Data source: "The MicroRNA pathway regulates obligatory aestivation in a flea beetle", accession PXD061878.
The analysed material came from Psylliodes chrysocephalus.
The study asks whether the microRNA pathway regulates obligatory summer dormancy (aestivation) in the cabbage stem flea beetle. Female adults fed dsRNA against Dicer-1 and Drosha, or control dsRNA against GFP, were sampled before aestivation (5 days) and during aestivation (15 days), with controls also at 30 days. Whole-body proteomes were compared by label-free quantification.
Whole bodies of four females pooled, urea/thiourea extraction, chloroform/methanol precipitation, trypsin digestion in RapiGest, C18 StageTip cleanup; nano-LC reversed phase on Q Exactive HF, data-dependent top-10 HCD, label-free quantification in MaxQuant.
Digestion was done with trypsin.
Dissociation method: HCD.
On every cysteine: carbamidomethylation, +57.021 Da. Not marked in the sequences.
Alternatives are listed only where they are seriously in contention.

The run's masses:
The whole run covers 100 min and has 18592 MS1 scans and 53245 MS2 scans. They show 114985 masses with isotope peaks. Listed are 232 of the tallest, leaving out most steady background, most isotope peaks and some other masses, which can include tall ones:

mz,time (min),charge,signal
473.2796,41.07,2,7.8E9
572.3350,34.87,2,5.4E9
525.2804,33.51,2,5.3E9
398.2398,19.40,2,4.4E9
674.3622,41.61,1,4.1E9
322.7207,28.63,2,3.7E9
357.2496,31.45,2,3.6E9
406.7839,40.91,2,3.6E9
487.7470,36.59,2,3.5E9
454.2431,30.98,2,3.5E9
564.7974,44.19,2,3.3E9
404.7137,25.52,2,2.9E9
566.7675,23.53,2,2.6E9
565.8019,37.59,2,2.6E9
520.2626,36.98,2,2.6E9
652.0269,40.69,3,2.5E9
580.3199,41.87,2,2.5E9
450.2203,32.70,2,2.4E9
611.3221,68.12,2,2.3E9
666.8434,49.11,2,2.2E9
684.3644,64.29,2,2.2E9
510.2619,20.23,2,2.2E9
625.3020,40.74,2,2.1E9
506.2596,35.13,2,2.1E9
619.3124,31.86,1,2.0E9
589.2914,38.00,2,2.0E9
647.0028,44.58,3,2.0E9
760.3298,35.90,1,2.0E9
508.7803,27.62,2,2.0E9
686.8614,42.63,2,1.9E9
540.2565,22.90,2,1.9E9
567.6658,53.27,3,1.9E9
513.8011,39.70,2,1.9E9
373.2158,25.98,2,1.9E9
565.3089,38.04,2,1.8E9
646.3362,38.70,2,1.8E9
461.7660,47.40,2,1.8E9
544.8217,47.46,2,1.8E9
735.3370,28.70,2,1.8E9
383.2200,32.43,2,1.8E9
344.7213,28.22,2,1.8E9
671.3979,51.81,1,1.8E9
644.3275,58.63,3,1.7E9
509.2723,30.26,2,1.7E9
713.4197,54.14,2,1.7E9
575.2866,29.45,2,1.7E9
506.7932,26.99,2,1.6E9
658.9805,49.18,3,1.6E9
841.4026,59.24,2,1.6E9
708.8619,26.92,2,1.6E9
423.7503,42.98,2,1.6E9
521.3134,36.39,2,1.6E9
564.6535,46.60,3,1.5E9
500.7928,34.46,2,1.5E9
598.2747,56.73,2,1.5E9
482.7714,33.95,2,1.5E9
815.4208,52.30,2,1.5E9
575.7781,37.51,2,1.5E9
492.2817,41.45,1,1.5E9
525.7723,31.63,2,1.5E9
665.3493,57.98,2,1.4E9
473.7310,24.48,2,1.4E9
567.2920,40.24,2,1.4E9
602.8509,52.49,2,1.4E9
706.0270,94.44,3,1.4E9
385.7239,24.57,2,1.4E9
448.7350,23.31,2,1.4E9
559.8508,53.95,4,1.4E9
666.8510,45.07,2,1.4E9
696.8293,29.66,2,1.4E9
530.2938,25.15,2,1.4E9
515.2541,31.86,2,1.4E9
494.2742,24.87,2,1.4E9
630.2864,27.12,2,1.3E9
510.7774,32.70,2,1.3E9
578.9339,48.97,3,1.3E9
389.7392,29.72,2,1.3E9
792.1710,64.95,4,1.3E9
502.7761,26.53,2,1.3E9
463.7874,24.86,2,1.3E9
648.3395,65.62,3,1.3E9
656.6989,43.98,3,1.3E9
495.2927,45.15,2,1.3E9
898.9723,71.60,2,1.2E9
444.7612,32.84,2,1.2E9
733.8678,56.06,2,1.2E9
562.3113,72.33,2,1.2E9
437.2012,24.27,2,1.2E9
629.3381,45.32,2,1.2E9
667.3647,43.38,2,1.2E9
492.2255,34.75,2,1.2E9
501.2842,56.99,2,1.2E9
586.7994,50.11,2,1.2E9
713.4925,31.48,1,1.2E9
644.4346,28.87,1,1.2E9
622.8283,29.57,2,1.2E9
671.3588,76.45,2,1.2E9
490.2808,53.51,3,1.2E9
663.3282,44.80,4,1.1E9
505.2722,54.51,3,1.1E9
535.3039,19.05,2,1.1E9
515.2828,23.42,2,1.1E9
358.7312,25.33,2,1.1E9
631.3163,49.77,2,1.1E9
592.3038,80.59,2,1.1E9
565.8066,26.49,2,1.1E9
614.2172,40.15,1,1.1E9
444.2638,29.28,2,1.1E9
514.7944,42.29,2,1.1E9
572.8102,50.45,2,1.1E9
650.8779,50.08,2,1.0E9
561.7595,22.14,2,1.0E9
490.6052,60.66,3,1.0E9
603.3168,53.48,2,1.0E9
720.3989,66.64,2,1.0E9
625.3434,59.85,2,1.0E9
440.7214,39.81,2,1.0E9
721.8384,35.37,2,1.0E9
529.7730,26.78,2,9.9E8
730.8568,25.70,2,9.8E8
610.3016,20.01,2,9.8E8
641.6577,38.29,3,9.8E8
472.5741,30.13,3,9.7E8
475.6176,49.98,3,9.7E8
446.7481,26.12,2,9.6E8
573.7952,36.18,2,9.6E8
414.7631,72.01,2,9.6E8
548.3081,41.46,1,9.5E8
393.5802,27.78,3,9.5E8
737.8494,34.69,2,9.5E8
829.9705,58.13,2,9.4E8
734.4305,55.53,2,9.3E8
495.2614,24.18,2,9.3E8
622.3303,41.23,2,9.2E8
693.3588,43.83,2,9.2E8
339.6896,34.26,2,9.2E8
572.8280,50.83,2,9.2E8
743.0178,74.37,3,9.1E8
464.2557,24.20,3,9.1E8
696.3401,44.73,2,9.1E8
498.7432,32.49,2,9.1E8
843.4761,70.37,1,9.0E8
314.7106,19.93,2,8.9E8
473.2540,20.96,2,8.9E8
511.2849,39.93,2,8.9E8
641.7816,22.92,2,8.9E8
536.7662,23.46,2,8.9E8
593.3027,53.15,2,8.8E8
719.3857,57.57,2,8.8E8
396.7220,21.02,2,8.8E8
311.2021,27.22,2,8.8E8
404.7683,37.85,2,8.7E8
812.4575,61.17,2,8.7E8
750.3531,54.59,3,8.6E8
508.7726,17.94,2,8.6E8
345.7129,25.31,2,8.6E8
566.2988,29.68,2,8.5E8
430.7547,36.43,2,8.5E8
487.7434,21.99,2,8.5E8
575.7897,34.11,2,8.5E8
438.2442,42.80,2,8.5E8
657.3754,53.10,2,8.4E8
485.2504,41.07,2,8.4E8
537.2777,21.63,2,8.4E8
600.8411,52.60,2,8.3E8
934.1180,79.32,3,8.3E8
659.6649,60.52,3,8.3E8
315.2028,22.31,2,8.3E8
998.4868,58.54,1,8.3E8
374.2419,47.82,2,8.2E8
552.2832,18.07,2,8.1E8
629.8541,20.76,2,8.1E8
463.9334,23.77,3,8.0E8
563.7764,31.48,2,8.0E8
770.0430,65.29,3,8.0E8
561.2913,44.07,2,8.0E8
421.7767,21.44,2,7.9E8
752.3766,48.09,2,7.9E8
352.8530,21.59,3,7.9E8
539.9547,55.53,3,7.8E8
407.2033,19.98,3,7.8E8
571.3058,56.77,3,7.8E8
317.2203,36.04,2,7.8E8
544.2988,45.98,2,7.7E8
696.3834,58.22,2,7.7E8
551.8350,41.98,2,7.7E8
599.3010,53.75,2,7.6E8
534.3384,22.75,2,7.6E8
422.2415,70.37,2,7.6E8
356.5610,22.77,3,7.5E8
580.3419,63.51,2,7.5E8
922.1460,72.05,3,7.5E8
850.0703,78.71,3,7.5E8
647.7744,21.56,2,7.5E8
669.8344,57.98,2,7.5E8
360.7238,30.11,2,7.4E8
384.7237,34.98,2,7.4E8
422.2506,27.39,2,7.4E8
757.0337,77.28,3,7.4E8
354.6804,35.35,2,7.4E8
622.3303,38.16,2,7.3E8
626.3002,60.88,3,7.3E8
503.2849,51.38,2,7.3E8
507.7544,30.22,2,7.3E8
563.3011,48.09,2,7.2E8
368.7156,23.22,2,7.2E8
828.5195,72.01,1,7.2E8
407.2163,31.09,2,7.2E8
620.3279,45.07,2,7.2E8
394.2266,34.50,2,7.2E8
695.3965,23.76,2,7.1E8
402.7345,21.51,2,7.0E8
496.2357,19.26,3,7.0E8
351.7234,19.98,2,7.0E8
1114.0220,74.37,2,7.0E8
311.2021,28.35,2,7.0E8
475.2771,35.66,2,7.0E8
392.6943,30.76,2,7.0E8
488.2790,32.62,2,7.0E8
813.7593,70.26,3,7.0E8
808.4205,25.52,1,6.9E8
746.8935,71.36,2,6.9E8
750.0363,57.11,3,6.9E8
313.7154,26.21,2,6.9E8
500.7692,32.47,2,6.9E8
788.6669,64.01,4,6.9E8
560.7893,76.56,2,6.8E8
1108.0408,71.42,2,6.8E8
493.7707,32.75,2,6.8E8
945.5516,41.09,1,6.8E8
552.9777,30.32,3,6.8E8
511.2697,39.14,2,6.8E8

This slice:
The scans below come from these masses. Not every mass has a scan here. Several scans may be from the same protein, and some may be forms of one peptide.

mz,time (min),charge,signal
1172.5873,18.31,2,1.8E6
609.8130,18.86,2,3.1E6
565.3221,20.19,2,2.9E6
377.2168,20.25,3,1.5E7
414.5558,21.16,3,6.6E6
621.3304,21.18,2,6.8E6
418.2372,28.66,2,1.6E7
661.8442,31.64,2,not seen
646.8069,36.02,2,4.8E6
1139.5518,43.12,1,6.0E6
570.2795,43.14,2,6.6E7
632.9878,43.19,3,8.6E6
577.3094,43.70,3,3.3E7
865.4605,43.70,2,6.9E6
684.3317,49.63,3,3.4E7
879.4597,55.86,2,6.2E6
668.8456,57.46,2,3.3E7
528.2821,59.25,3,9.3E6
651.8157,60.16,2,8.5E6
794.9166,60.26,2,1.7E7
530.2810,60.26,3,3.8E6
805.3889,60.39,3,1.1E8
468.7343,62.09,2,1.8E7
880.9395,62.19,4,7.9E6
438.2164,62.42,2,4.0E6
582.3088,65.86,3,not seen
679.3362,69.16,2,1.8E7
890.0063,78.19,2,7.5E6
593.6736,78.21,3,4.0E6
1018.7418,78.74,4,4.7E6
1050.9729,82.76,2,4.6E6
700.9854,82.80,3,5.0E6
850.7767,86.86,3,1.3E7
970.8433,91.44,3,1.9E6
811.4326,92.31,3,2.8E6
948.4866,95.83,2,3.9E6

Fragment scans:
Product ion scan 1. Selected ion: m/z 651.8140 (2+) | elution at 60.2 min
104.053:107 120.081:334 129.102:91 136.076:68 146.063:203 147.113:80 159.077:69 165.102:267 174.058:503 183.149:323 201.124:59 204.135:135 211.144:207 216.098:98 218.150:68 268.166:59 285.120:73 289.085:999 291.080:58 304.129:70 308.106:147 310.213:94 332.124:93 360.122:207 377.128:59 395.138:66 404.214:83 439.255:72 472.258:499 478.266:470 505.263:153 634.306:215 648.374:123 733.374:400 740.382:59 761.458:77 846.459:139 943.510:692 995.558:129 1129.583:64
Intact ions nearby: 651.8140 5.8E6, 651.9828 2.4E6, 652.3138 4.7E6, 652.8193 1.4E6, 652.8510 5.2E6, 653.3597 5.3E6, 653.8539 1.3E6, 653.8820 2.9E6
Peaks accounted for: 289.09 b(2), 943.51 y(9), 174.06 b(1), 472.26 y(9)++, 733.37 y(7), 183.15 internal-PI-CO, 634.31 y(6), 360.12 b(3), 211.14 internal-PI, 146.06 a(1), 505.26 y(5), 846.46 y(8), 204.14 y(2), 104.05 M immonium, 310.21 internal-PIV, 332.12 a(3), 129.10 y(1)-H2O, 404.21 y(4), 147.11 y(1), 439.26 internal-PIVE, 1129.58 y(11)
Peptide: (ac)-MDAPIVETAEGK
Certainty: confident, 99%
From: Carboxylic ester hydrolase (PSYICH_LOCUS9872, A0A9P0D123)

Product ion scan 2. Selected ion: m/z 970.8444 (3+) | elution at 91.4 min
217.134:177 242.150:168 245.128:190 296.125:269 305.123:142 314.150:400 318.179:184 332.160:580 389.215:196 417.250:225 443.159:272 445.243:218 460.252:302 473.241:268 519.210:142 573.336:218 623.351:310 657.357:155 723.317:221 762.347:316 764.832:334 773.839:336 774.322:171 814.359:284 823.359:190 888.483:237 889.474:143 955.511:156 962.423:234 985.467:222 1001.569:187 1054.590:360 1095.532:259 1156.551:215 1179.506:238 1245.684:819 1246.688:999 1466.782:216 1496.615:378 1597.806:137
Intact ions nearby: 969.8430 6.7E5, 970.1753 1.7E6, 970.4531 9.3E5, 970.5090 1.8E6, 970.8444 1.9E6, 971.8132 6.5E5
Peaks accounted for: 1246.69 y(12) M+1, 1245.68 y(12), 1054.59 b(11), 623.35 y(12)++, 460.25 y(5), 473.24 internal-PFLD, 888.48 y(9), 573.34 y(6), 389.22 y(4), 1001.57 y(10), 318.18 y(3), 657.36 b(7)
Peptide: AIIQSGSALNVWAMGYPFLDSILAANGK selected as M+3
Certainty: probable, 90%
From: Carboxylic ester hydrolase (PSYICH_LOCUS9872, A0A9P0D123)

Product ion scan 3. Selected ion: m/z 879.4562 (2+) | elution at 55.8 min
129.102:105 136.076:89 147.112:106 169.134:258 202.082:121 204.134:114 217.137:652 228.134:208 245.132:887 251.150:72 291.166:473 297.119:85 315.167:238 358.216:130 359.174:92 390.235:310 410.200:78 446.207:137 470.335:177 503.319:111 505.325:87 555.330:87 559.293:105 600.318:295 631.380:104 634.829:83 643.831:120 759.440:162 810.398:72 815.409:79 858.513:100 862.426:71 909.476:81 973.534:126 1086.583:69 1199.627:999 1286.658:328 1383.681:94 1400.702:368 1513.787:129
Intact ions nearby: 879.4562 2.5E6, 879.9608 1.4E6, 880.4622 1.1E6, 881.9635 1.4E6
Peaks accounted for: 1199.63 y(11), 245.13 b(2), 217.14 a(2), 291.17 y(3), 1400.70 y(13), 1286.66 y(12), 390.24 y(4), 600.32 y(11)++, 315.17 internal-INS, 228.13 internal-IN, 759.44 y(7), 446.21 internal-MINS, 358.22 b(3), 1513.79 y(14), 973.53 y(9), 202.08 internal-NS, 643.83 y(12)++, 204.13 y(2), 503.32 y(5), 147.11 y(1), 129.10 y(1)-H2O, 559.29 b(5), 631.38 y(6), 858.51 y(8), 1383.68 y(13)-NH3, 359.17 internal-MIN, 634.83 y(12)-H2O++
Peptide: IMINSPEDVQQIVSGK
Certainty: confident, 99%
From: PCI domain-containing protein (PSYICH_LOCUS15263, A0A9P0DBS7)

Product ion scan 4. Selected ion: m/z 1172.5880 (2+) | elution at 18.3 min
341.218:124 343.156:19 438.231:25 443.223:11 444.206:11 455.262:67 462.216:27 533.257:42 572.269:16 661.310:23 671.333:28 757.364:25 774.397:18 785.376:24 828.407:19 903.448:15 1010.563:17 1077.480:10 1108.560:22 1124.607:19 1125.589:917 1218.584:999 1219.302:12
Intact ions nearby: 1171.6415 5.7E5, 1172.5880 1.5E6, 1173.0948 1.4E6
Peaks accounted for: none made
Peptide: not identified

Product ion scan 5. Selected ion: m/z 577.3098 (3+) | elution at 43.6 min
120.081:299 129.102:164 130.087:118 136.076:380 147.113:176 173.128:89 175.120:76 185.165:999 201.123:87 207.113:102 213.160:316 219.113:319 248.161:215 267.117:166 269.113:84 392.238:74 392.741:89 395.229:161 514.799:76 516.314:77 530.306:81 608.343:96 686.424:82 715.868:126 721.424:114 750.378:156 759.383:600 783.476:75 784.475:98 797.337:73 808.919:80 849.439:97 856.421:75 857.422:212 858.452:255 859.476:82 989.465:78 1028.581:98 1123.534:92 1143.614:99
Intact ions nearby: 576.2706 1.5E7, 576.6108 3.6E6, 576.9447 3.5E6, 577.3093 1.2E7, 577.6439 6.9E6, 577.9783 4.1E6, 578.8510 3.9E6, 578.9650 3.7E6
Peaks accounted for: 185.17 a(2), 759.38 y(14)++, 213.16 b(2), 120.08 F immonium, 248.16 y(2), 147.11 y(1), 129.10 y(1)-H2O, 395.23 y(3), 750.38 y(14)-H2O++, 715.87 y(13)++, 130.09 y(1)-NH3, 721.42 y(6), 1143.61 y(10), 1028.58 y(9), 608.34 y(5), 808.92 y(15)++, 514.80 y(9)++
Peptide: IVSGTEDGLHLNVFTK
Certainty: confident, 99%
From: Carboxylic ester hydrolase (PSYICH_LOCUS9872, A0A9P0D123)

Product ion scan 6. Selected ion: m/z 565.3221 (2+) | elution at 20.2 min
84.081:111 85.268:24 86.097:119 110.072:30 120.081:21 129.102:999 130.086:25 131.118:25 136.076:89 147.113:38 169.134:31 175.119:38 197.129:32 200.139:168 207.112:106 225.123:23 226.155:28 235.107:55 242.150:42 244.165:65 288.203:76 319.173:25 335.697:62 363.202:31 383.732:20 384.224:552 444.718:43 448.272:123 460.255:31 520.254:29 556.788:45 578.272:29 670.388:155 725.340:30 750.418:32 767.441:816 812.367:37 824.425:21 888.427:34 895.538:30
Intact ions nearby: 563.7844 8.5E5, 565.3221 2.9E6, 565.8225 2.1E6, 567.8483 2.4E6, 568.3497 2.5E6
Peaks accounted for: 767.44 y(7), 384.22 y(7)++, 200.14 internal-AK, 670.39 y(6), 448.27 y(8)++, 86.10 L/I immonium, 84.08 K-NH3 immonium, 207.11 a(2), 136.08 Y immonium, 288.20 y(2), 335.70 y(6)++, 235.11 b(2), 175.12 y(1), 197.13 internal-PV, 750.42 y(7)-NH3, 363.20 b(3), 169.13 internal-PV-CO, 460.26 b(4), 895.54 y(8), 226.16 internal-KP, 824.43 b(8)-H2O
Peptide: YAKPPVGELR
Certainty: confident, 99%
From: Carboxylic ester hydrolase (PSYICH_LOCUS9872, A0A9P0D123)

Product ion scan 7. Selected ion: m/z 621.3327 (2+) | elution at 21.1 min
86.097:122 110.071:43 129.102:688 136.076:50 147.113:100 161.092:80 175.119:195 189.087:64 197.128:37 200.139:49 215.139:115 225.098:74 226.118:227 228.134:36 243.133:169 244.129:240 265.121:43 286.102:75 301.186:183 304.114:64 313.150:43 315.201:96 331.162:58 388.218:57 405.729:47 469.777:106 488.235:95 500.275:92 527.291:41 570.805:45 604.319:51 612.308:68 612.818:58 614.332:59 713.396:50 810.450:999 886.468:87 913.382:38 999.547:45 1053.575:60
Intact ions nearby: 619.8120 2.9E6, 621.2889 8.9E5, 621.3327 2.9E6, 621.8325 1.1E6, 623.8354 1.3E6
Peaks accounted for: 810.45 y(6), 244.13 internal-DK, 175.12 y(1), 86.10 L/I immonium, 469.78 y(7)++, 886.47 b(8)-H2O, 161.09 a(2), 286.10 b(3)-H2O, 189.09 b(2), 304.11 b(3), 1053.58 y(8), 614.33 y(4), 612.82 parent-NH3++, 331.16 internal-SDK, 713.40 y(5), 136.08 Y immonium, 405.73 y(6)++, 570.81 y(9)++, 313.15 internal-SDK-H2O, 527.29 y(8)++, 197.13 internal-PV
Peptide: TSDKPVYLYR
Certainty: confident, 99%
From: Carboxylic ester hydrolase (PSYICH_LOCUS9872, A0A9P0D123)

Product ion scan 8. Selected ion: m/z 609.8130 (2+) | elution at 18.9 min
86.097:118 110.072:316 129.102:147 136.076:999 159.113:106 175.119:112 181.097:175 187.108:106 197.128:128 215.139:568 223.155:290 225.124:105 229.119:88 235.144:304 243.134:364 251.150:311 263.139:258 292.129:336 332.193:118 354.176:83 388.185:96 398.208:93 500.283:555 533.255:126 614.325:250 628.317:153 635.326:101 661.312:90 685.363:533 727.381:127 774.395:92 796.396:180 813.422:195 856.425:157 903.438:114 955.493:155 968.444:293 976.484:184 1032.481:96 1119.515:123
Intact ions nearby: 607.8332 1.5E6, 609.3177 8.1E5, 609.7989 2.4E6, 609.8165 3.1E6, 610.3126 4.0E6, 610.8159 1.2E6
Peaks accounted for: 136.08 Y immonium, 215.14 a(2), 500.28 y(5), 685.36 y(7), 243.13 b(2), 292.13 internal-YQ, 614.33 y(6), 813.42 y(8), 976.48 y(9), 796.40 y(8)-NH3, 129.10 y(1)-H2O, 86.10 L/I immonium, 332.19 y(3), 225.12 b(2)-H2O, 388.19 b(3)-H2O, 354.18 internal-ANPA
Peptide: ELYQANPANAK
Certainty: probable, 90%
From: Carboxylic ester hydrolase (PSYICH_LOCUS9872, A0A9P0D123)
Another precursor seems to contribute: YVVEVSSAAHR (2+), giving 175.12 y(1), 263.14 b(2), 628.32 y(6), 727.38 y(7), 856.43 y(8), 955.49 y(9)

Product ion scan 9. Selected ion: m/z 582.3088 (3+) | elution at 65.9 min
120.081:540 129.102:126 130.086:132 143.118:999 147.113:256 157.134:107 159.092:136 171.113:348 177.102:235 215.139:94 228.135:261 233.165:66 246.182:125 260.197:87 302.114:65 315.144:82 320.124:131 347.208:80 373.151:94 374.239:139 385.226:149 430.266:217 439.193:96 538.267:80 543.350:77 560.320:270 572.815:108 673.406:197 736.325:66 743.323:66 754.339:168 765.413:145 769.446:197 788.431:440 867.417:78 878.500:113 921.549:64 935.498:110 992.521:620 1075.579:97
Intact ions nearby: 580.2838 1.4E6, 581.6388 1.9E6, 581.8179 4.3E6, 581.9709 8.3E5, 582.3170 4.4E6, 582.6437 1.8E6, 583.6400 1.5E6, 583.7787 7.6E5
Peaks accounted for: 147.11 y(1), 754.34 b(7), 765.41 y(6), 130.09 y(1)-NH3, 129.10 y(1)-H2O, 878.50 y(7), 439.19 b(4), 260.20 y(2), 538.27 b(5), 867.42 b(8), 736.33 b(7)-H2O
Peptide: HDSVVSEIINYDLLK
Certainty: confident, 99%
From: Glutamate--cysteine ligase (PSYICH_LOCUS5878, A0A9P0CSK8)

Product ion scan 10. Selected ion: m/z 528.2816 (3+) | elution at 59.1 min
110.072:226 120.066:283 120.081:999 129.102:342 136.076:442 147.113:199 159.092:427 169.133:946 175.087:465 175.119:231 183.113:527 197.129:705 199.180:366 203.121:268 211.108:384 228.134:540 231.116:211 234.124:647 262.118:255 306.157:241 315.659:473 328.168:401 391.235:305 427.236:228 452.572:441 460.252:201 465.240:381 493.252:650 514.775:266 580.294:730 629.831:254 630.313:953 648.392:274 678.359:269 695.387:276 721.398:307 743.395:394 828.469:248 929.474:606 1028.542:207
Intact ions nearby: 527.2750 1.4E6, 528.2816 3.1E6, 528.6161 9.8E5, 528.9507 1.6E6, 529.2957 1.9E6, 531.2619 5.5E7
Peaks accounted for: 120.08 F immonium, 630.31 y(6), 169.13 internal-PV-CO, 580.29 y(10)++, 197.13 internal-PV, 493.25 y(5), 929.47 y(8), 228.13 b(2), 315.66 y(6)++, 452.57 y(12)+++, 159.09 W immonium, 328.17 internal-PVM, 743.40 y(7), 211.11 b(2)-NH3, 465.24 y(8)++, 678.36 y(12)++, 203.12 internal-VM-CO, 514.78 y(9)++, 262.12 internal-GGF, 629.83 y(11)++, 175.12 y(1), 427.24 internal-PVMV, 110.07 H immonium, 231.12 internal-VM, 1028.54 y(9)
Peptide: LNPVMVWIHGGGFR
Certainty: confident, 99%
From: Carboxylic ester hydrolase (PSYICH_LOCUS9872, A0A9P0D123)

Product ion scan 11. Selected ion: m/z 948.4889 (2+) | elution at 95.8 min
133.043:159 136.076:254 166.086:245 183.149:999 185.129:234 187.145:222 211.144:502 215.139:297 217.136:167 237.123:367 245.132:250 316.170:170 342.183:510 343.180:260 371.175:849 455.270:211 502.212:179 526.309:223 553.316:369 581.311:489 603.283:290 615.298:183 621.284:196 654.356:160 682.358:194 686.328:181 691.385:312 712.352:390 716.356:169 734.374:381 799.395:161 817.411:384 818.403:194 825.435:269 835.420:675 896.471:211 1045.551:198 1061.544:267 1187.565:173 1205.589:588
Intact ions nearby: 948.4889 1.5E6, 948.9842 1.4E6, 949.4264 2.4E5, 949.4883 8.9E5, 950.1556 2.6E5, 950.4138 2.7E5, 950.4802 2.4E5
Peaks accounted for: 183.15 internal-PL-CO, 371.18 internal-PLC, 835.42 b(7), 1205.59 b(10), 342.18 internal-PIM, 211.14 internal-PL, 581.31 internal-PLCPI, 712.35 internal-PLCPIM, 817.41 b(7)-H2O, 734.37 b(6), 237.12 y(2), 691.39 y(6), 215.14 b(2), 603.28 b(5)-H2O, 1061.54 y(9), 136.08 Y immonium, 245.13 internal-IM, 166.09 y(1), 185.13 internal-LA, 526.31 internal-PIMLA, 187.15 a(2), 455.27 internal-PIML, 1045.55 b(9), 621.28 b(5), 502.21 internal-CPIM, 316.17 internal-MLA, 716.36 b(6)-H2O, 217.14 internal-IM-CO, 133.04 C(cam) immonium
Peptide: TLYDQLTPLCPIMLAF
Certainty: confident, 99%
From: Glutamate--cysteine ligase (PSYICH_LOCUS5878, A0A9P0CSK8)

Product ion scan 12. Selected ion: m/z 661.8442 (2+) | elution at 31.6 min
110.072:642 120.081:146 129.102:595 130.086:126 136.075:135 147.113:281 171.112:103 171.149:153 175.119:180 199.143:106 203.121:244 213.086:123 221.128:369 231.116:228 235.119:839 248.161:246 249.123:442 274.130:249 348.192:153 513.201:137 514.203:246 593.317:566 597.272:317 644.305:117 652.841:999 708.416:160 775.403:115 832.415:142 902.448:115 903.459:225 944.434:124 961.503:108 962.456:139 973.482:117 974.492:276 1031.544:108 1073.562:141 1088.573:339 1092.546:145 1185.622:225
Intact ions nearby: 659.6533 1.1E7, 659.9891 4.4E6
Peaks accounted for: 652.84 parent-H2O++, 235.12 b(2), 110.07 H immonium, 129.10 y(1)-H2O, 593.32 y(11)++, 1088.57 y(10), 147.11 y(1), 274.13 b(3)-H2O, 248.16 y(2), 1185.62 y(11), 962.46 b(9), 130.09 y(1)-NH3, 944.43 b(9)-H2O, 1031.54 y(9)
Peptide: HPGGAEWLNLTK
Certainty: confident, 99%
From: Cytochrome b5-related protein (PSYICH_LOCUS10420, A0A9P0D0U0)

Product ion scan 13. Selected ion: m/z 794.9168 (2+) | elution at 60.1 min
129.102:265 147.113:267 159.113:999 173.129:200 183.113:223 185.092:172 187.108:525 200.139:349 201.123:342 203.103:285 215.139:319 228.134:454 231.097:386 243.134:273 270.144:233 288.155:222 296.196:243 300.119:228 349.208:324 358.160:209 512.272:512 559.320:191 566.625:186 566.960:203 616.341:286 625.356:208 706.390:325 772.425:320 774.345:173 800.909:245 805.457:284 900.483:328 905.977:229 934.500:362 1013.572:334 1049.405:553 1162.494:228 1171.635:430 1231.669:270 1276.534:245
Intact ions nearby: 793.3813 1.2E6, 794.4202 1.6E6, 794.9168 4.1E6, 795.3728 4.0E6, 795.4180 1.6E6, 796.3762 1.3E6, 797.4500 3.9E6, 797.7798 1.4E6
Peaks accounted for: 934.50 y(9), 706.39 y(7), 215.14 a(2), 616.34 y(12)++, 805.46 y(8), 243.13 b(2), 1231.67 y(12), 147.11 y(1), 129.10 y(1)-H2O, 300.12 internal-DPS, 358.16 b(3), 559.32 y(6)
Peptide: LEDPSLEVFGNAGLK
Certainty: confident, 98%
From: Carboxylic ester hydrolase (PSYICH_LOCUS9872, A0A9P0D123)

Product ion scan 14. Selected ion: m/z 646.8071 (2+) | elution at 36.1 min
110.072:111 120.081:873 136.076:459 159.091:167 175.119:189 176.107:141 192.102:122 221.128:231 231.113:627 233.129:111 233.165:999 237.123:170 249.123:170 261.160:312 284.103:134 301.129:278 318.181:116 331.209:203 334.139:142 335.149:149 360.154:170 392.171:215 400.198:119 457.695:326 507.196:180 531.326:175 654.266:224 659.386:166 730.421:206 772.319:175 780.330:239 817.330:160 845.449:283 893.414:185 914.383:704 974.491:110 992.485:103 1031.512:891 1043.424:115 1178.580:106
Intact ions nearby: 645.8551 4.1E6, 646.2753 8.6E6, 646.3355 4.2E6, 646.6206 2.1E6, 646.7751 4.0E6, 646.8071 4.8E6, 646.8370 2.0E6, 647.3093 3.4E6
Peaks accounted for: 301.13 b(2), 780.33 y(7), 175.12 y(1), 893.41 y(8), 159.09 W immonium, 335.15 y(2), 284.10 b(2)-NH3, 400.20 b(3), 992.49 y(9)
Peptide: WNVISGSVDCR
Certainty: confident, 99%
From: Glutamate--cysteine ligase (PSYICH_LOCUS5878, A0A9P0CSK8)
Another precursor seems to contribute: FTEPYFDCGR (2+), giving 249.12 b(2), 392.17 y(3), 507.20 y(4), 654.27 y(5), 817.33 y(6), 914.38 y(7), 1043.42 y(8)

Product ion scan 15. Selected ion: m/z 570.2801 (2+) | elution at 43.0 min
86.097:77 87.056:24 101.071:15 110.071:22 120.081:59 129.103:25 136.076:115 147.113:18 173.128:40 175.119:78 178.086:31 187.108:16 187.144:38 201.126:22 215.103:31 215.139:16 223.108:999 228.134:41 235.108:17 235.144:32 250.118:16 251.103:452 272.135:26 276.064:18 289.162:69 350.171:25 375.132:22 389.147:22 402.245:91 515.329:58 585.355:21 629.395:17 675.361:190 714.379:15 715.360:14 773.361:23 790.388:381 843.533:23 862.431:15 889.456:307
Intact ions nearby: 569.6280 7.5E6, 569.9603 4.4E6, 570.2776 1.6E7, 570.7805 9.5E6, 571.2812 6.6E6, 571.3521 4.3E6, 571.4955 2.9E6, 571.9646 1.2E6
Peaks accounted for: 223.11 a(2), 251.10 b(2), 790.39 y(6), 889.46 y(7), 675.36 y(5), 136.08 Y immonium, 402.25 y(3), 175.12 y(1), 86.10 L/I immonium, 289.16 y(2), 515.33 y(4), 228.13 internal-LN, 215.10 internal-VD, 272.14 y(2)-NH3, 350.17 b(3), 87.06 N immonium, 773.36 y(6)-NH3, 389.15 internal-DCL, 375.13 internal-VDC, 276.06 internal-DC, 187.11 internal-VD-CO
Peptide: SYVDCLLNR
Certainty: confident, 99%
From: Uncharacterized protein (PSYICH_LOCUS5190, A0A9P0CS76)

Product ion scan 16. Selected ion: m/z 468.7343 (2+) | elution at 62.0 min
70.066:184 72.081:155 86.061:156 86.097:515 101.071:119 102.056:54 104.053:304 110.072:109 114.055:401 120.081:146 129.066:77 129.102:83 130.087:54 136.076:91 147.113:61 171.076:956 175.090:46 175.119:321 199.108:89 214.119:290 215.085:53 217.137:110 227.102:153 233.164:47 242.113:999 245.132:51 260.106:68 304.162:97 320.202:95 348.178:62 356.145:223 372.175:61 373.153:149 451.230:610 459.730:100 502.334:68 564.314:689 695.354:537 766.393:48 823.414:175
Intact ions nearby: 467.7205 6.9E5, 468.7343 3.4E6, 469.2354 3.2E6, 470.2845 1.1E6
Peaks accounted for: 242.11 b(3), 171.08 b(2), 564.31 y(4), 451.23 y(3), 695.35 y(5), 86.10 L/I immonium, 114.06 b(1), 175.12 y(1), 104.05 M immonium, 214.12 a(3), 823.41 y(7), 86.06 a(1), 373.15 b(4), 120.08 F immonium, 101.07 internal-GA-CO, 217.14 internal-ML-CO, 459.73 parent-H2O++, 304.16 y(2), 129.07 internal-GA, 260.11 internal-GAM, 348.18 y(5)++, 102.06 E immonium, 245.13 internal-ML, 766.39 y(6)
Peptide: (ac)-AGAMLFER
Certainty: confident, 99%
From: PCI domain-containing protein (PSYICH_LOCUS15263, A0A9P0DBS7)

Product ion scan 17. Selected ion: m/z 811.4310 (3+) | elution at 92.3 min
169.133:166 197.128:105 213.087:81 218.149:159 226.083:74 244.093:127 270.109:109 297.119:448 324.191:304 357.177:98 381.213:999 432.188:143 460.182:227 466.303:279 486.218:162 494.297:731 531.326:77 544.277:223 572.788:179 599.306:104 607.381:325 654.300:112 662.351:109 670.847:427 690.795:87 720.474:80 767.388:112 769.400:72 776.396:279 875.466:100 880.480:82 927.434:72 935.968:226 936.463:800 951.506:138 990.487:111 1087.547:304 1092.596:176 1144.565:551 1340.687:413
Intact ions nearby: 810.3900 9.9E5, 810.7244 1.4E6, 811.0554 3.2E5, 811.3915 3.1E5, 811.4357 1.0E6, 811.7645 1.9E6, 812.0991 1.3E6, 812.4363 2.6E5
Peaks accounted for: 381.21 b(4), 494.30 b(5), 1144.57 y(11), 670.85 y(13)++, 1340.69 y(13), 607.38 b(6), 324.19 b(3), 1087.55 y(10), 776.40 y(7), 466.30 a(5), 460.18 internal-DVNM, 544.28 y(10)++, 572.79 y(11)++, 1092.60 b(10), 486.22 internal-LENE, 218.15 y(2), 244.09 internal-EN, 990.49 y(9), 270.11 internal-GPD, 662.35 y(6), 197.13 a(2), 875.47 y(8), 357.18 internal-LEN, 213.09 internal-PD, 226.08 internal-EN-H2O
Peptide: (pyro)-QIVGLILENEPVGPDVNMEAIAK
Certainty: confident, 99%
From: AAA+ ATPase domain-containing protein (PSYICH_LOCUS6065, A0A9P0G7K1)

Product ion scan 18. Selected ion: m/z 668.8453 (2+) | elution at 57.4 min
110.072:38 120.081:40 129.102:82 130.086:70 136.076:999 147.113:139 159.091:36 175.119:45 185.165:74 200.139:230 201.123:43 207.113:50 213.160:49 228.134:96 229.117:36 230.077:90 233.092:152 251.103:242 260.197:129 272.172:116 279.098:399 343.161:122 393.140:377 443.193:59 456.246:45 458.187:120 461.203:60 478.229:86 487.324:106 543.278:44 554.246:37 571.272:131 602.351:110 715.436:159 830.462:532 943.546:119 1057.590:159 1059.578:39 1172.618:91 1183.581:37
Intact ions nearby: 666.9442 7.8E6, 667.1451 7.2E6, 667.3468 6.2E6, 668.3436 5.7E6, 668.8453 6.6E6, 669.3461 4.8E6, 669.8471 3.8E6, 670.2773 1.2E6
Peaks accounted for: 136.08 Y immonium, 830.46 y(7), 279.10 b(2), 393.14 b(3), 251.10 a(2), 200.14 internal-NI-CO, 1057.59 y(9), 715.44 y(6), 147.11 y(1), 260.20 y(2), 343.16 internal-DNI, 458.19 internal-DNID, 943.55 y(8), 602.35 y(5), 487.32 y(4), 228.13 internal-NI, 1172.62 y(10), 230.08 internal-DN, 129.10 y(1)-H2O, 130.09 y(1)-NH3, 456.25 internal-NIDL, 201.12 internal-ID-CO, 229.12 internal-ID
Peptide: YDNIDLDNIIK selected as M+1
Certainty: confident, 99%
From: Uncharacterized protein (PSYICH_LOCUS5190, A0A9P0CS76)

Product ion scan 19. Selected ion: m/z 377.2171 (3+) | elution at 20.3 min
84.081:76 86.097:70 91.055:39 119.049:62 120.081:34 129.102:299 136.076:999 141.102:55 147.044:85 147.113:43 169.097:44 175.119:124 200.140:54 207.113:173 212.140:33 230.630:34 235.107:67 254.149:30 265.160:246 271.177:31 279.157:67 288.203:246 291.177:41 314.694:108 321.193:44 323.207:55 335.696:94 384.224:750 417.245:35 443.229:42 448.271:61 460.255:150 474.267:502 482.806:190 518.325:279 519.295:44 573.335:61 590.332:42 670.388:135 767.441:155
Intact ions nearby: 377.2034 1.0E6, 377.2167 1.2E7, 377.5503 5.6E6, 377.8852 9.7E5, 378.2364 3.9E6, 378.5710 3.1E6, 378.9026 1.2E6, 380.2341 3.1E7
Same neutral mass as scan 6, at another charge and at about the same time. Shared peaks include that scan's b(4), y(1), y(2), y(6), y(6)++, y(7), y(7)++ and y(8)++.
Peaks accounted for: 136.08 Y immonium, 384.22 y(7)++, 474.27 y(4), 288.20 y(2), 207.11 a(2), 767.44 y(7), 460.26 b(4), 670.39 y(6), 175.12 y(1), 335.70 y(6)++, 84.08 K-NH3 immonium, 86.10 L/I immonium, 279.16 b(5)++, 235.11 b(2), 573.34 y(5), 448.27 y(8)++, 323.21 internal-KPP, 200.14 internal-AK, 443.23 b(4)-NH3, 417.25 y(3), 230.63 b(4)++, 271.18 y(2)-NH3, 254.15 internal-PVG
Peptide: YAKPPVGELR
Certainty: confident, 99%
From: Carboxylic ester hydrolase (PSYICH_LOCUS9872, A0A9P0D123)

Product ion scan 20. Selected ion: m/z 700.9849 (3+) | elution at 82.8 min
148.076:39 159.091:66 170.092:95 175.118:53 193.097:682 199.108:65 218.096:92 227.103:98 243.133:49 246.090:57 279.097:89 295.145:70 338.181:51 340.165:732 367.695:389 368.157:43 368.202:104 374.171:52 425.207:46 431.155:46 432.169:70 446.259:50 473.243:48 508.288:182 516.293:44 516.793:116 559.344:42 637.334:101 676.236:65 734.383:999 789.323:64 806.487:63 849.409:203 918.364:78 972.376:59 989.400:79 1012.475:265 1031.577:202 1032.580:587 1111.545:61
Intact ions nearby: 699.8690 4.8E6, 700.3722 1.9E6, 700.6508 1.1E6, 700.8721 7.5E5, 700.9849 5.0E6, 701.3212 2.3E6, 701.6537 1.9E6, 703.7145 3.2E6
Peaks accounted for: 734.38 y(6), 367.70 y(6)++, 1012.48 y(8), 849.41 y(7), 508.29 y(4), 637.33 y(5), 227.10 internal-PE, 218.10 a(2), 279.10 internal-YD, 989.40 b(8), 918.36 b(7), 432.17 b(3), 159.09 W immonium, 676.24 b(5), 199.11 internal-PE-CO, 789.32 b(6), 1111.55 y(9), 972.38 b(8)-NH3, 246.09 b(2), 175.12 y(1), 338.18 y(2), 243.13 internal-EL, 431.16 internal-WDE, 425.21 y(7)++
Peptide: NMWDELEAVYDPEGIYR selected as M+1
Certainty: confident, 99%
From: Uncharacterized protein (PSYICH_LOCUS5190, A0A9P0CS76)

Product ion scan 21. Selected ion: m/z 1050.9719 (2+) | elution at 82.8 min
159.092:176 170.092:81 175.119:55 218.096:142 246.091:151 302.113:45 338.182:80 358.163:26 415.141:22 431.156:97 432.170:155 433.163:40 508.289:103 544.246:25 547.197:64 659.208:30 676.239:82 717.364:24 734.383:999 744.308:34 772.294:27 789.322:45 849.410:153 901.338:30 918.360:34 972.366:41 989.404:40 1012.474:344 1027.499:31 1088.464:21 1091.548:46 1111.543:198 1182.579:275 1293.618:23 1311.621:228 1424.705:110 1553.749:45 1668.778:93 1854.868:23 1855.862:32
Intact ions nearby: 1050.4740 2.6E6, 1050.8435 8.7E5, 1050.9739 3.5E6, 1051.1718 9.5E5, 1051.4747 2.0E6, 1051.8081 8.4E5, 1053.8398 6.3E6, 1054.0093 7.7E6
Peaks accounted for: 734.38 y(6), 1012.47 y(8), 1182.58 y(10), 1311.62 y(11), 1111.54 y(9), 159.09 W immonium, 432.17 b(3), 849.41 y(7), 246.09 b(2), 218.10 a(2), 1424.71 y(12), 508.29 y(4), 431.16 internal-WDE, 1668.78 y(14), 676.24 b(5), 338.18 y(2), 547.20 b(4), 175.12 y(1), 789.32 b(6), 1553.75 y(13), 302.11 internal-WD, 989.40 b(8), 918.36 b(7), 1855.86 y(15) M+1, 659.21 b(5)-NH3, 901.34 b(7)-NH3, 772.29 b(6)-NH3, 358.16 internal-DEL, 717.36 y(6)-NH3, 1854.87 y(15), 1293.62 y(11)-H2O, 415.14 b(3)-NH3, 1088.46 b(9)
Peptide: NMWDELEAVYDPEGIYR selected as M+1
Certainty: confident, 99%
From: Uncharacterized protein (PSYICH_LOCUS5190, A0A9P0CS76)

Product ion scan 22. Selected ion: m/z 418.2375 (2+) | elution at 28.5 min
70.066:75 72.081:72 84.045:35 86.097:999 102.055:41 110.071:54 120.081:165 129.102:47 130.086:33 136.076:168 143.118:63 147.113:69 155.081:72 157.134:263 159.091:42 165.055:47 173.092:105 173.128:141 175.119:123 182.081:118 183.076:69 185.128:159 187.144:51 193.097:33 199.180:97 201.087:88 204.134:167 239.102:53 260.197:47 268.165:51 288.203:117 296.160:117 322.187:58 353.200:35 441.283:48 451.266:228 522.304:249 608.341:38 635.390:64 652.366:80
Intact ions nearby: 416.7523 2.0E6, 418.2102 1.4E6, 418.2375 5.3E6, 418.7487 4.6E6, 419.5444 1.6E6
Peaks accounted for: 86.10 L/I immonium, 157.13 internal-AL-CO, 522.30 y(4), 451.27 y(3), 136.08 Y immonium, 185.13 internal-AL, 175.12 y(1), 288.20 y(2), 296.16 b(3)-H2O, 173.09 a(2), 201.09 b(2), 183.08 b(2)-H2O, 635.39 y(5), 102.06 a(1), 84.05 E-H2O immonium
Peptide: EALAYLR
Certainty: confident, 99%
From: Carboxylic ester hydrolase (PSYICH_LOCUS9872, A0A9P0D123)

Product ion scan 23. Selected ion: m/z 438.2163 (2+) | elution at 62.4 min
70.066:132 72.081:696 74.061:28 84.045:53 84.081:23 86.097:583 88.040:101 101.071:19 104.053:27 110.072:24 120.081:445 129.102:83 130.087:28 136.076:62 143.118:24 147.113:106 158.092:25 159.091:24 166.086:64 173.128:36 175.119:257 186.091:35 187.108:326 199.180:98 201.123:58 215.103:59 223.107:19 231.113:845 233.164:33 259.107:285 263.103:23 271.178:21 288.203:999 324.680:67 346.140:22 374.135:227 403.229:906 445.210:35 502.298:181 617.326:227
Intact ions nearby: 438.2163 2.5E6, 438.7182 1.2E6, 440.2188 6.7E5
Peaks accounted for: 288.20 y(2), 403.23 y(3), 231.11 a(2), 72.08 V immonium, 86.10 L/I immonium, 120.08 F immonium, 187.11 internal-DV-CO, 259.11 b(2), 175.12 y(1), 374.14 b(3), 617.33 y(5), 502.30 y(4), 88.04 D immonium, 215.10 internal-DV, 84.05 a(1), 158.09 y(1)-NH3, 263.10 internal-FD, 346.14 a(3), 271.18 y(2)-NH3, 101.07 Q immonium
Peptide: (pyro)-QFDVDLR
Certainty: confident, 99%
From: Cytochrome b5-related protein (PSYICH_LOCUS10420, A0A9P0D0U0)

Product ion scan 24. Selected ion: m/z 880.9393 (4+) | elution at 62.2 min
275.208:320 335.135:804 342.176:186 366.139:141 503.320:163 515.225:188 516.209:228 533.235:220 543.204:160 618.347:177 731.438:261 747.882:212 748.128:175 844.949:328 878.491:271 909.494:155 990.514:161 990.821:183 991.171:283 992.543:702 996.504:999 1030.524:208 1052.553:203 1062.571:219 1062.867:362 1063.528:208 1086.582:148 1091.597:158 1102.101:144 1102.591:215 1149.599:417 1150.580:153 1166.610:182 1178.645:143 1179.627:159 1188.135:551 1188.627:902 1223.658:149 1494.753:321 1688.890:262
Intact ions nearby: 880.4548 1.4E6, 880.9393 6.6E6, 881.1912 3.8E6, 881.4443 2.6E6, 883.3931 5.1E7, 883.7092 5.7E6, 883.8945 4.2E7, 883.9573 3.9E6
Peaks accounted for: 996.50 y(26)+++, 335.14 b(3), 992.54 y(8), 844.95 y(15)++, 275.21 y(2), 878.49 y(7), 1688.89 y(15), 731.44 y(6), 516.21 b(5)-NH3, 533.24 b(5), 1052.55 y(18)++, 515.23 b(5)-H2O, 1166.61 y(20)++, 618.35 y(5), 503.32 y(4), 543.20 internal-PENSD, 1091.60 y(9), 1102.10 y(19)++, 1178.65 y(10)
Peptide: YGNPTPENSDLEVTWKPVEANSVNFLDIDKK selected as M+1
Certainty: probable, 85%
From: Carboxylic ester hydrolase (PSYICH_LOCUS9872, A0A9P0D123)

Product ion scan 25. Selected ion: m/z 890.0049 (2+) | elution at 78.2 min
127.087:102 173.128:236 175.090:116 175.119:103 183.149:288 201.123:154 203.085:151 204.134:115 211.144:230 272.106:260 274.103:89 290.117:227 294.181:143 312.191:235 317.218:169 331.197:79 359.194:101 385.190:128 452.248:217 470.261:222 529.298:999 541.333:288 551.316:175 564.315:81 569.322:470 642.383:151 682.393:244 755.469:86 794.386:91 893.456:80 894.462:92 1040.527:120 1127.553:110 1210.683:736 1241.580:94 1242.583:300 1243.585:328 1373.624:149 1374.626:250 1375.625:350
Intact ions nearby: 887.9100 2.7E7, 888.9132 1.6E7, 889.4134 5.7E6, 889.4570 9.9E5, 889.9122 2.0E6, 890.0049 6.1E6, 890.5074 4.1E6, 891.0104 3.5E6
Peaks accounted for: 529.30 y(5), 1210.68 y(11), 183.15 a(2), 682.39 internal-PTAWLI, 312.19 b(3), 211.14 b(2), 470.26 b(5), 452.25 b(5)-H2O, 551.32 b(6)-H2O, 317.22 y(3), 642.38 y(6), 294.18 b(3)-H2O, 204.13 y(2), 359.19 internal-TTGV, 755.47 y(7)
Peptide: PLTTGVPTAWLIPDIGK
Certainty: confident, 99%
From: Prostaglandin reductase 1 (PSYICH_LOCUS2168, A0A9P0CKT3)

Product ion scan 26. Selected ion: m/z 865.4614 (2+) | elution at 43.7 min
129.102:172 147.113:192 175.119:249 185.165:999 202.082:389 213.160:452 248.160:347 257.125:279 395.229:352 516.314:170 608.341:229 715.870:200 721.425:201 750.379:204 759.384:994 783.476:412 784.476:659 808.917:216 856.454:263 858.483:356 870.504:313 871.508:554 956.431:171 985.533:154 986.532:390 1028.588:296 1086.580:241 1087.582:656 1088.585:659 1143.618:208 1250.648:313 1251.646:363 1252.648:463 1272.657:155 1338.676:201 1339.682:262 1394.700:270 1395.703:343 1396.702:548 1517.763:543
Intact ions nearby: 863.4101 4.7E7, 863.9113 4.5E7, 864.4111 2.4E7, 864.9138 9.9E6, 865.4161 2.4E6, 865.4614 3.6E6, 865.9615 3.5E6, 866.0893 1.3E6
The same neutral mass as scan 5, at another charge and at about the same time. Recurring here: that scan's y(3), y(5), y(6), y(9), y(10), y(13)++, y(14)++ and y(15)++.
Peaks accounted for: 185.17 a(2), 759.38 y(14)++, 1517.76 y(14), 213.16 b(2), 858.48 y(7), 395.23 y(3), 248.16 y(2), 1028.59 y(9), 856.45 parent-H2O++, 608.34 y(5), 808.92 y(15)++, 1143.62 y(10), 750.38 y(14)-H2O++, 721.43 y(6), 715.87 y(13)++, 147.11 y(1), 129.10 y(1)-H2O, 1272.66 y(11)
Peptide: IVSGTEDGLHLNVFTK
Certainty: confident, 99%
From: Carboxylic ester hydrolase (PSYICH_LOCUS9872, A0A9P0D123)

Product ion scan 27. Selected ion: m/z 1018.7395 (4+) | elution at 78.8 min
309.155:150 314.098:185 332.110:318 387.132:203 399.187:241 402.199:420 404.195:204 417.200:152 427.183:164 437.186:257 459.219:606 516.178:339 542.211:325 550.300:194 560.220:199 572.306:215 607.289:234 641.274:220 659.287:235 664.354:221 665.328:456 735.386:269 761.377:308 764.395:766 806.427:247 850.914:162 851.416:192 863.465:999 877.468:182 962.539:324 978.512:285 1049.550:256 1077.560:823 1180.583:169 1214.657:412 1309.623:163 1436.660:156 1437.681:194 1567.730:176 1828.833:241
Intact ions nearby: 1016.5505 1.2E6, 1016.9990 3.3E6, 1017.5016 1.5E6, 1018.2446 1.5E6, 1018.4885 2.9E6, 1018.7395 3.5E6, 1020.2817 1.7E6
Peaks accounted for: none made
Peptide: unknown

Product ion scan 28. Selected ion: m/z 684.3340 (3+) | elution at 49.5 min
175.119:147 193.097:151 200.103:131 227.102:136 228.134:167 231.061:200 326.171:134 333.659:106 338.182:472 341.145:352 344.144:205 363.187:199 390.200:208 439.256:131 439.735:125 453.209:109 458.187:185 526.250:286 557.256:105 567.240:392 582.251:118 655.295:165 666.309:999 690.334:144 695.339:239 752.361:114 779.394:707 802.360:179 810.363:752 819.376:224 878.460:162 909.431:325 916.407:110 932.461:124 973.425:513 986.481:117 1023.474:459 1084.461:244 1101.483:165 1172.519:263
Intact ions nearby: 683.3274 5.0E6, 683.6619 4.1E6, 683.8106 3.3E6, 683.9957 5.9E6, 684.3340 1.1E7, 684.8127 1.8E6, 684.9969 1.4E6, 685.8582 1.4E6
Peaks accounted for: 819.38 y(6), 802.36 y(6)-NH3, 175.12 y(1), 690.33 y(5), 932.46 y(7)
Peptide: AHLGTLYDNMLEQNLCR selected as M+3
Certainty: likely, 80%
From: PCI domain-containing protein (PSYICH_LOCUS15263, A0A9P0DBS7), if the peptide is right

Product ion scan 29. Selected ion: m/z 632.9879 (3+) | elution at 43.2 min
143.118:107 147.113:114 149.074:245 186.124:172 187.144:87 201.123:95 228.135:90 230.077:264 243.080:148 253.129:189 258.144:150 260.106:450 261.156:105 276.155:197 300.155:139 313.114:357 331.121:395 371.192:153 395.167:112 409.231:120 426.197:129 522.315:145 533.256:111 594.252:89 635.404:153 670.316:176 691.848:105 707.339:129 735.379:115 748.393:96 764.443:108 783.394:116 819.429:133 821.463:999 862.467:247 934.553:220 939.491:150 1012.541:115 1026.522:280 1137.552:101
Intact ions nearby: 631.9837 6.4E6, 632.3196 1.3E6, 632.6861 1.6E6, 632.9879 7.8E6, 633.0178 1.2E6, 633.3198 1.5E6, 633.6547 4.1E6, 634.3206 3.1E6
Peaks accounted for: 260.11 b(2), 1026.52 y(10), 276.16 y(2), 670.32 y(6), 371.19 internal-AALD, 939.49 y(9), 258.14 y(2)-H2O, 243.08 b(2)-NH3, 300.16 internal-ALD, 819.43 y(16)++, 783.39 y(7), 147.11 y(1), 395.17 internal-HAAD, 533.26 y(5), 691.85 y(13)++, 1137.55 y(11)-NH3, 748.39 y(14)++
Peptide: MQAALDLQSGVLHAADEK
Certainty: confident, 99%
From: PCI domain-containing protein (PSYICH_LOCUS15263, A0A9P0DBS7)

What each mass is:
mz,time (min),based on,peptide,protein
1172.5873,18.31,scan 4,unassigned,-
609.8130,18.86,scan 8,ELYQANPANAK,Carboxylic ester hydrolase (A0A9P0D123)
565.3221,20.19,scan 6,YAKPPVGELR,Carboxylic ester hydrolase (A0A9P0D123)
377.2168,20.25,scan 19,YAKPPVGELR,Carboxylic ester hydrolase (A0A9P0D123)
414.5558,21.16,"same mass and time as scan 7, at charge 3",TSDKPVYLYR,Carboxylic ester hydrolase (A0A9P0D123)
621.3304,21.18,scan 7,TSDKPVYLYR,Carboxylic ester hydrolase (A0A9P0D123)
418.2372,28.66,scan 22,EALAYLR,Carboxylic ester hydrolase (A0A9P0D123)
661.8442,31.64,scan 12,HPGGAEWLNLTK,Cytochrome b5-related protein (A0A9P0D0U0)
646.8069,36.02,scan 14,WNVISGSVDCR,Glutamate--cysteine ligase (A0A9P0CSK8)
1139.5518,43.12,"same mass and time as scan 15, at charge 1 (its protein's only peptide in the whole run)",SYVDCLLNR,Uncharacterized protein (A0A9P0CS76) (rests on one peptide)
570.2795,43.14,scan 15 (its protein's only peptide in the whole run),SYVDCLLNR,Uncharacterized protein (A0A9P0CS76) (rests on one peptide)
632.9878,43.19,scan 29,MQAALDLQSGVLHAADEK,PCI domain-containing protein (A0A9P0DBS7)
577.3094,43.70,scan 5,IVSGTEDGLHLNVFTK,Carboxylic ester hydrolase (A0A9P0D123)
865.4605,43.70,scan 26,IVSGTEDGLHLNVFTK,Carboxylic ester hydrolase (A0A9P0D123)
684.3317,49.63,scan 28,AHLGTLYDNMLEQNLCR selected as M+3 (uncertain),"PCI domain-containing protein (A0A9P0DBS7), if the peptide is right"
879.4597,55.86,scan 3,IMINSPEDVQQIVSGK,PCI domain-containing protein (A0A9P0DBS7)
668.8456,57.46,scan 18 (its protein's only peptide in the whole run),YDNIDLDNIIK selected as M+1,Uncharacterized protein (A0A9P0CS76) (rests on one peptide)
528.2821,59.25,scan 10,LNPVMVWIHGGGFR,Carboxylic ester hydrolase (A0A9P0D123)
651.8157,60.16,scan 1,(ac)-MDAPIVETAEGK,Carboxylic ester hydrolase (A0A9P0D123)
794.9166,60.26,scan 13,LEDPSLEVFGNAGLK,Carboxylic ester hydrolase (A0A9P0D123)
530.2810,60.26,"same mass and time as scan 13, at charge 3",LEDPSLEVFGNAGLK,Carboxylic ester hydrolase (A0A9P0D123)
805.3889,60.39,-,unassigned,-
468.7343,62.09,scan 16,(ac)-AGAMLFER,PCI domain-containing protein (A0A9P0DBS7)
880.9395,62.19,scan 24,YGNPTPENSDLEVTWKPVEANSVNFLDIDKK selected as M+1,Carboxylic ester hydrolase (A0A9P0D123)
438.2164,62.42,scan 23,(pyro)-QFDVDLR,Cytochrome b5-related protein (A0A9P0D0U0)
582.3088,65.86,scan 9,HDSVVSEIINYDLLK,Glutamate--cysteine ligase (A0A9P0CSK8)
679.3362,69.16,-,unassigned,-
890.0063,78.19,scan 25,PLTTGVPTAWLIPDIGK,Prostaglandin reductase 1 (A0A9P0CKT3)
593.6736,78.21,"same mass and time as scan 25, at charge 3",PLTTGVPTAWLIPDIGK,Prostaglandin reductase 1 (A0A9P0CKT3)
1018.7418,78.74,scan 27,unassigned,-
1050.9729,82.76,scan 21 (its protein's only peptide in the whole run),NMWDELEAVYDPEGIYR selected as M+1,Uncharacterized protein (A0A9P0CS76) (rests on one peptide)
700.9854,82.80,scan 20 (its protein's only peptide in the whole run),NMWDELEAVYDPEGIYR selected as M+1,Uncharacterized protein (A0A9P0CS76) (rests on one peptide)
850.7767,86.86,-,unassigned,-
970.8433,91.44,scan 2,AIIQSGSALNVWAMGYPFLDSILAANGK selected as M+3,Carboxylic ester hydrolase (A0A9P0D123)
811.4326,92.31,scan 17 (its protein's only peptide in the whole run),(pyro)-QIVGLILENEPVGPDVNMEAIAK,AAA+ ATPase domain-containing protein (A0A9P0G7K1) (rests on one peptide)
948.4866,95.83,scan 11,TLYDQLTPLCPIMLAF,Glutamate--cysteine ligase (A0A9P0CSK8)

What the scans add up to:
- Scans 1, 2, 5, 6, 7, 8, 10, 13, 19, 22, 24 and 26: 10 peptides of Carboxylic ester hydrolase (PSYICH_LOCUS9872, A0A9P0D123). These scans cover residues 1-12, 34-43, 78-93, 102-115, 151-165, 216-243, 250-256, 396-405, 466-496 and 513-523 of its 525 residues.
- Scans 3, 16 and 29: 3 peptides of PCI domain-containing protein (PSYICH_LOCUS15263, A0A9P0DBS7). These scans cover residues 2-9, 197-214 and 250-265 of its 413 residues. Scan 28 may belong here too.
- Scans 9, 11 and 14: 3 peptides of Glutamate--cysteine ligase (PSYICH_LOCUS5878, A0A9P0CSK8). These scans cover residues 260-275, 293-303 and 588-602 of its 638 residues.
- Scans 12 and 23: 2 peptides of Cytochrome b5-related protein (PSYICH_LOCUS10420, A0A9P0D0U0). These scans cover residues 62-73 and 402-408 of its 441 residues.
- Scans 15, 18, 20 and 21: 3 peptides of Uncharacterized protein (PSYICH_LOCUS5190, A0A9P0CS76). These scans cover residues 29-39, 46-54 and 100-116 of its 130 residues.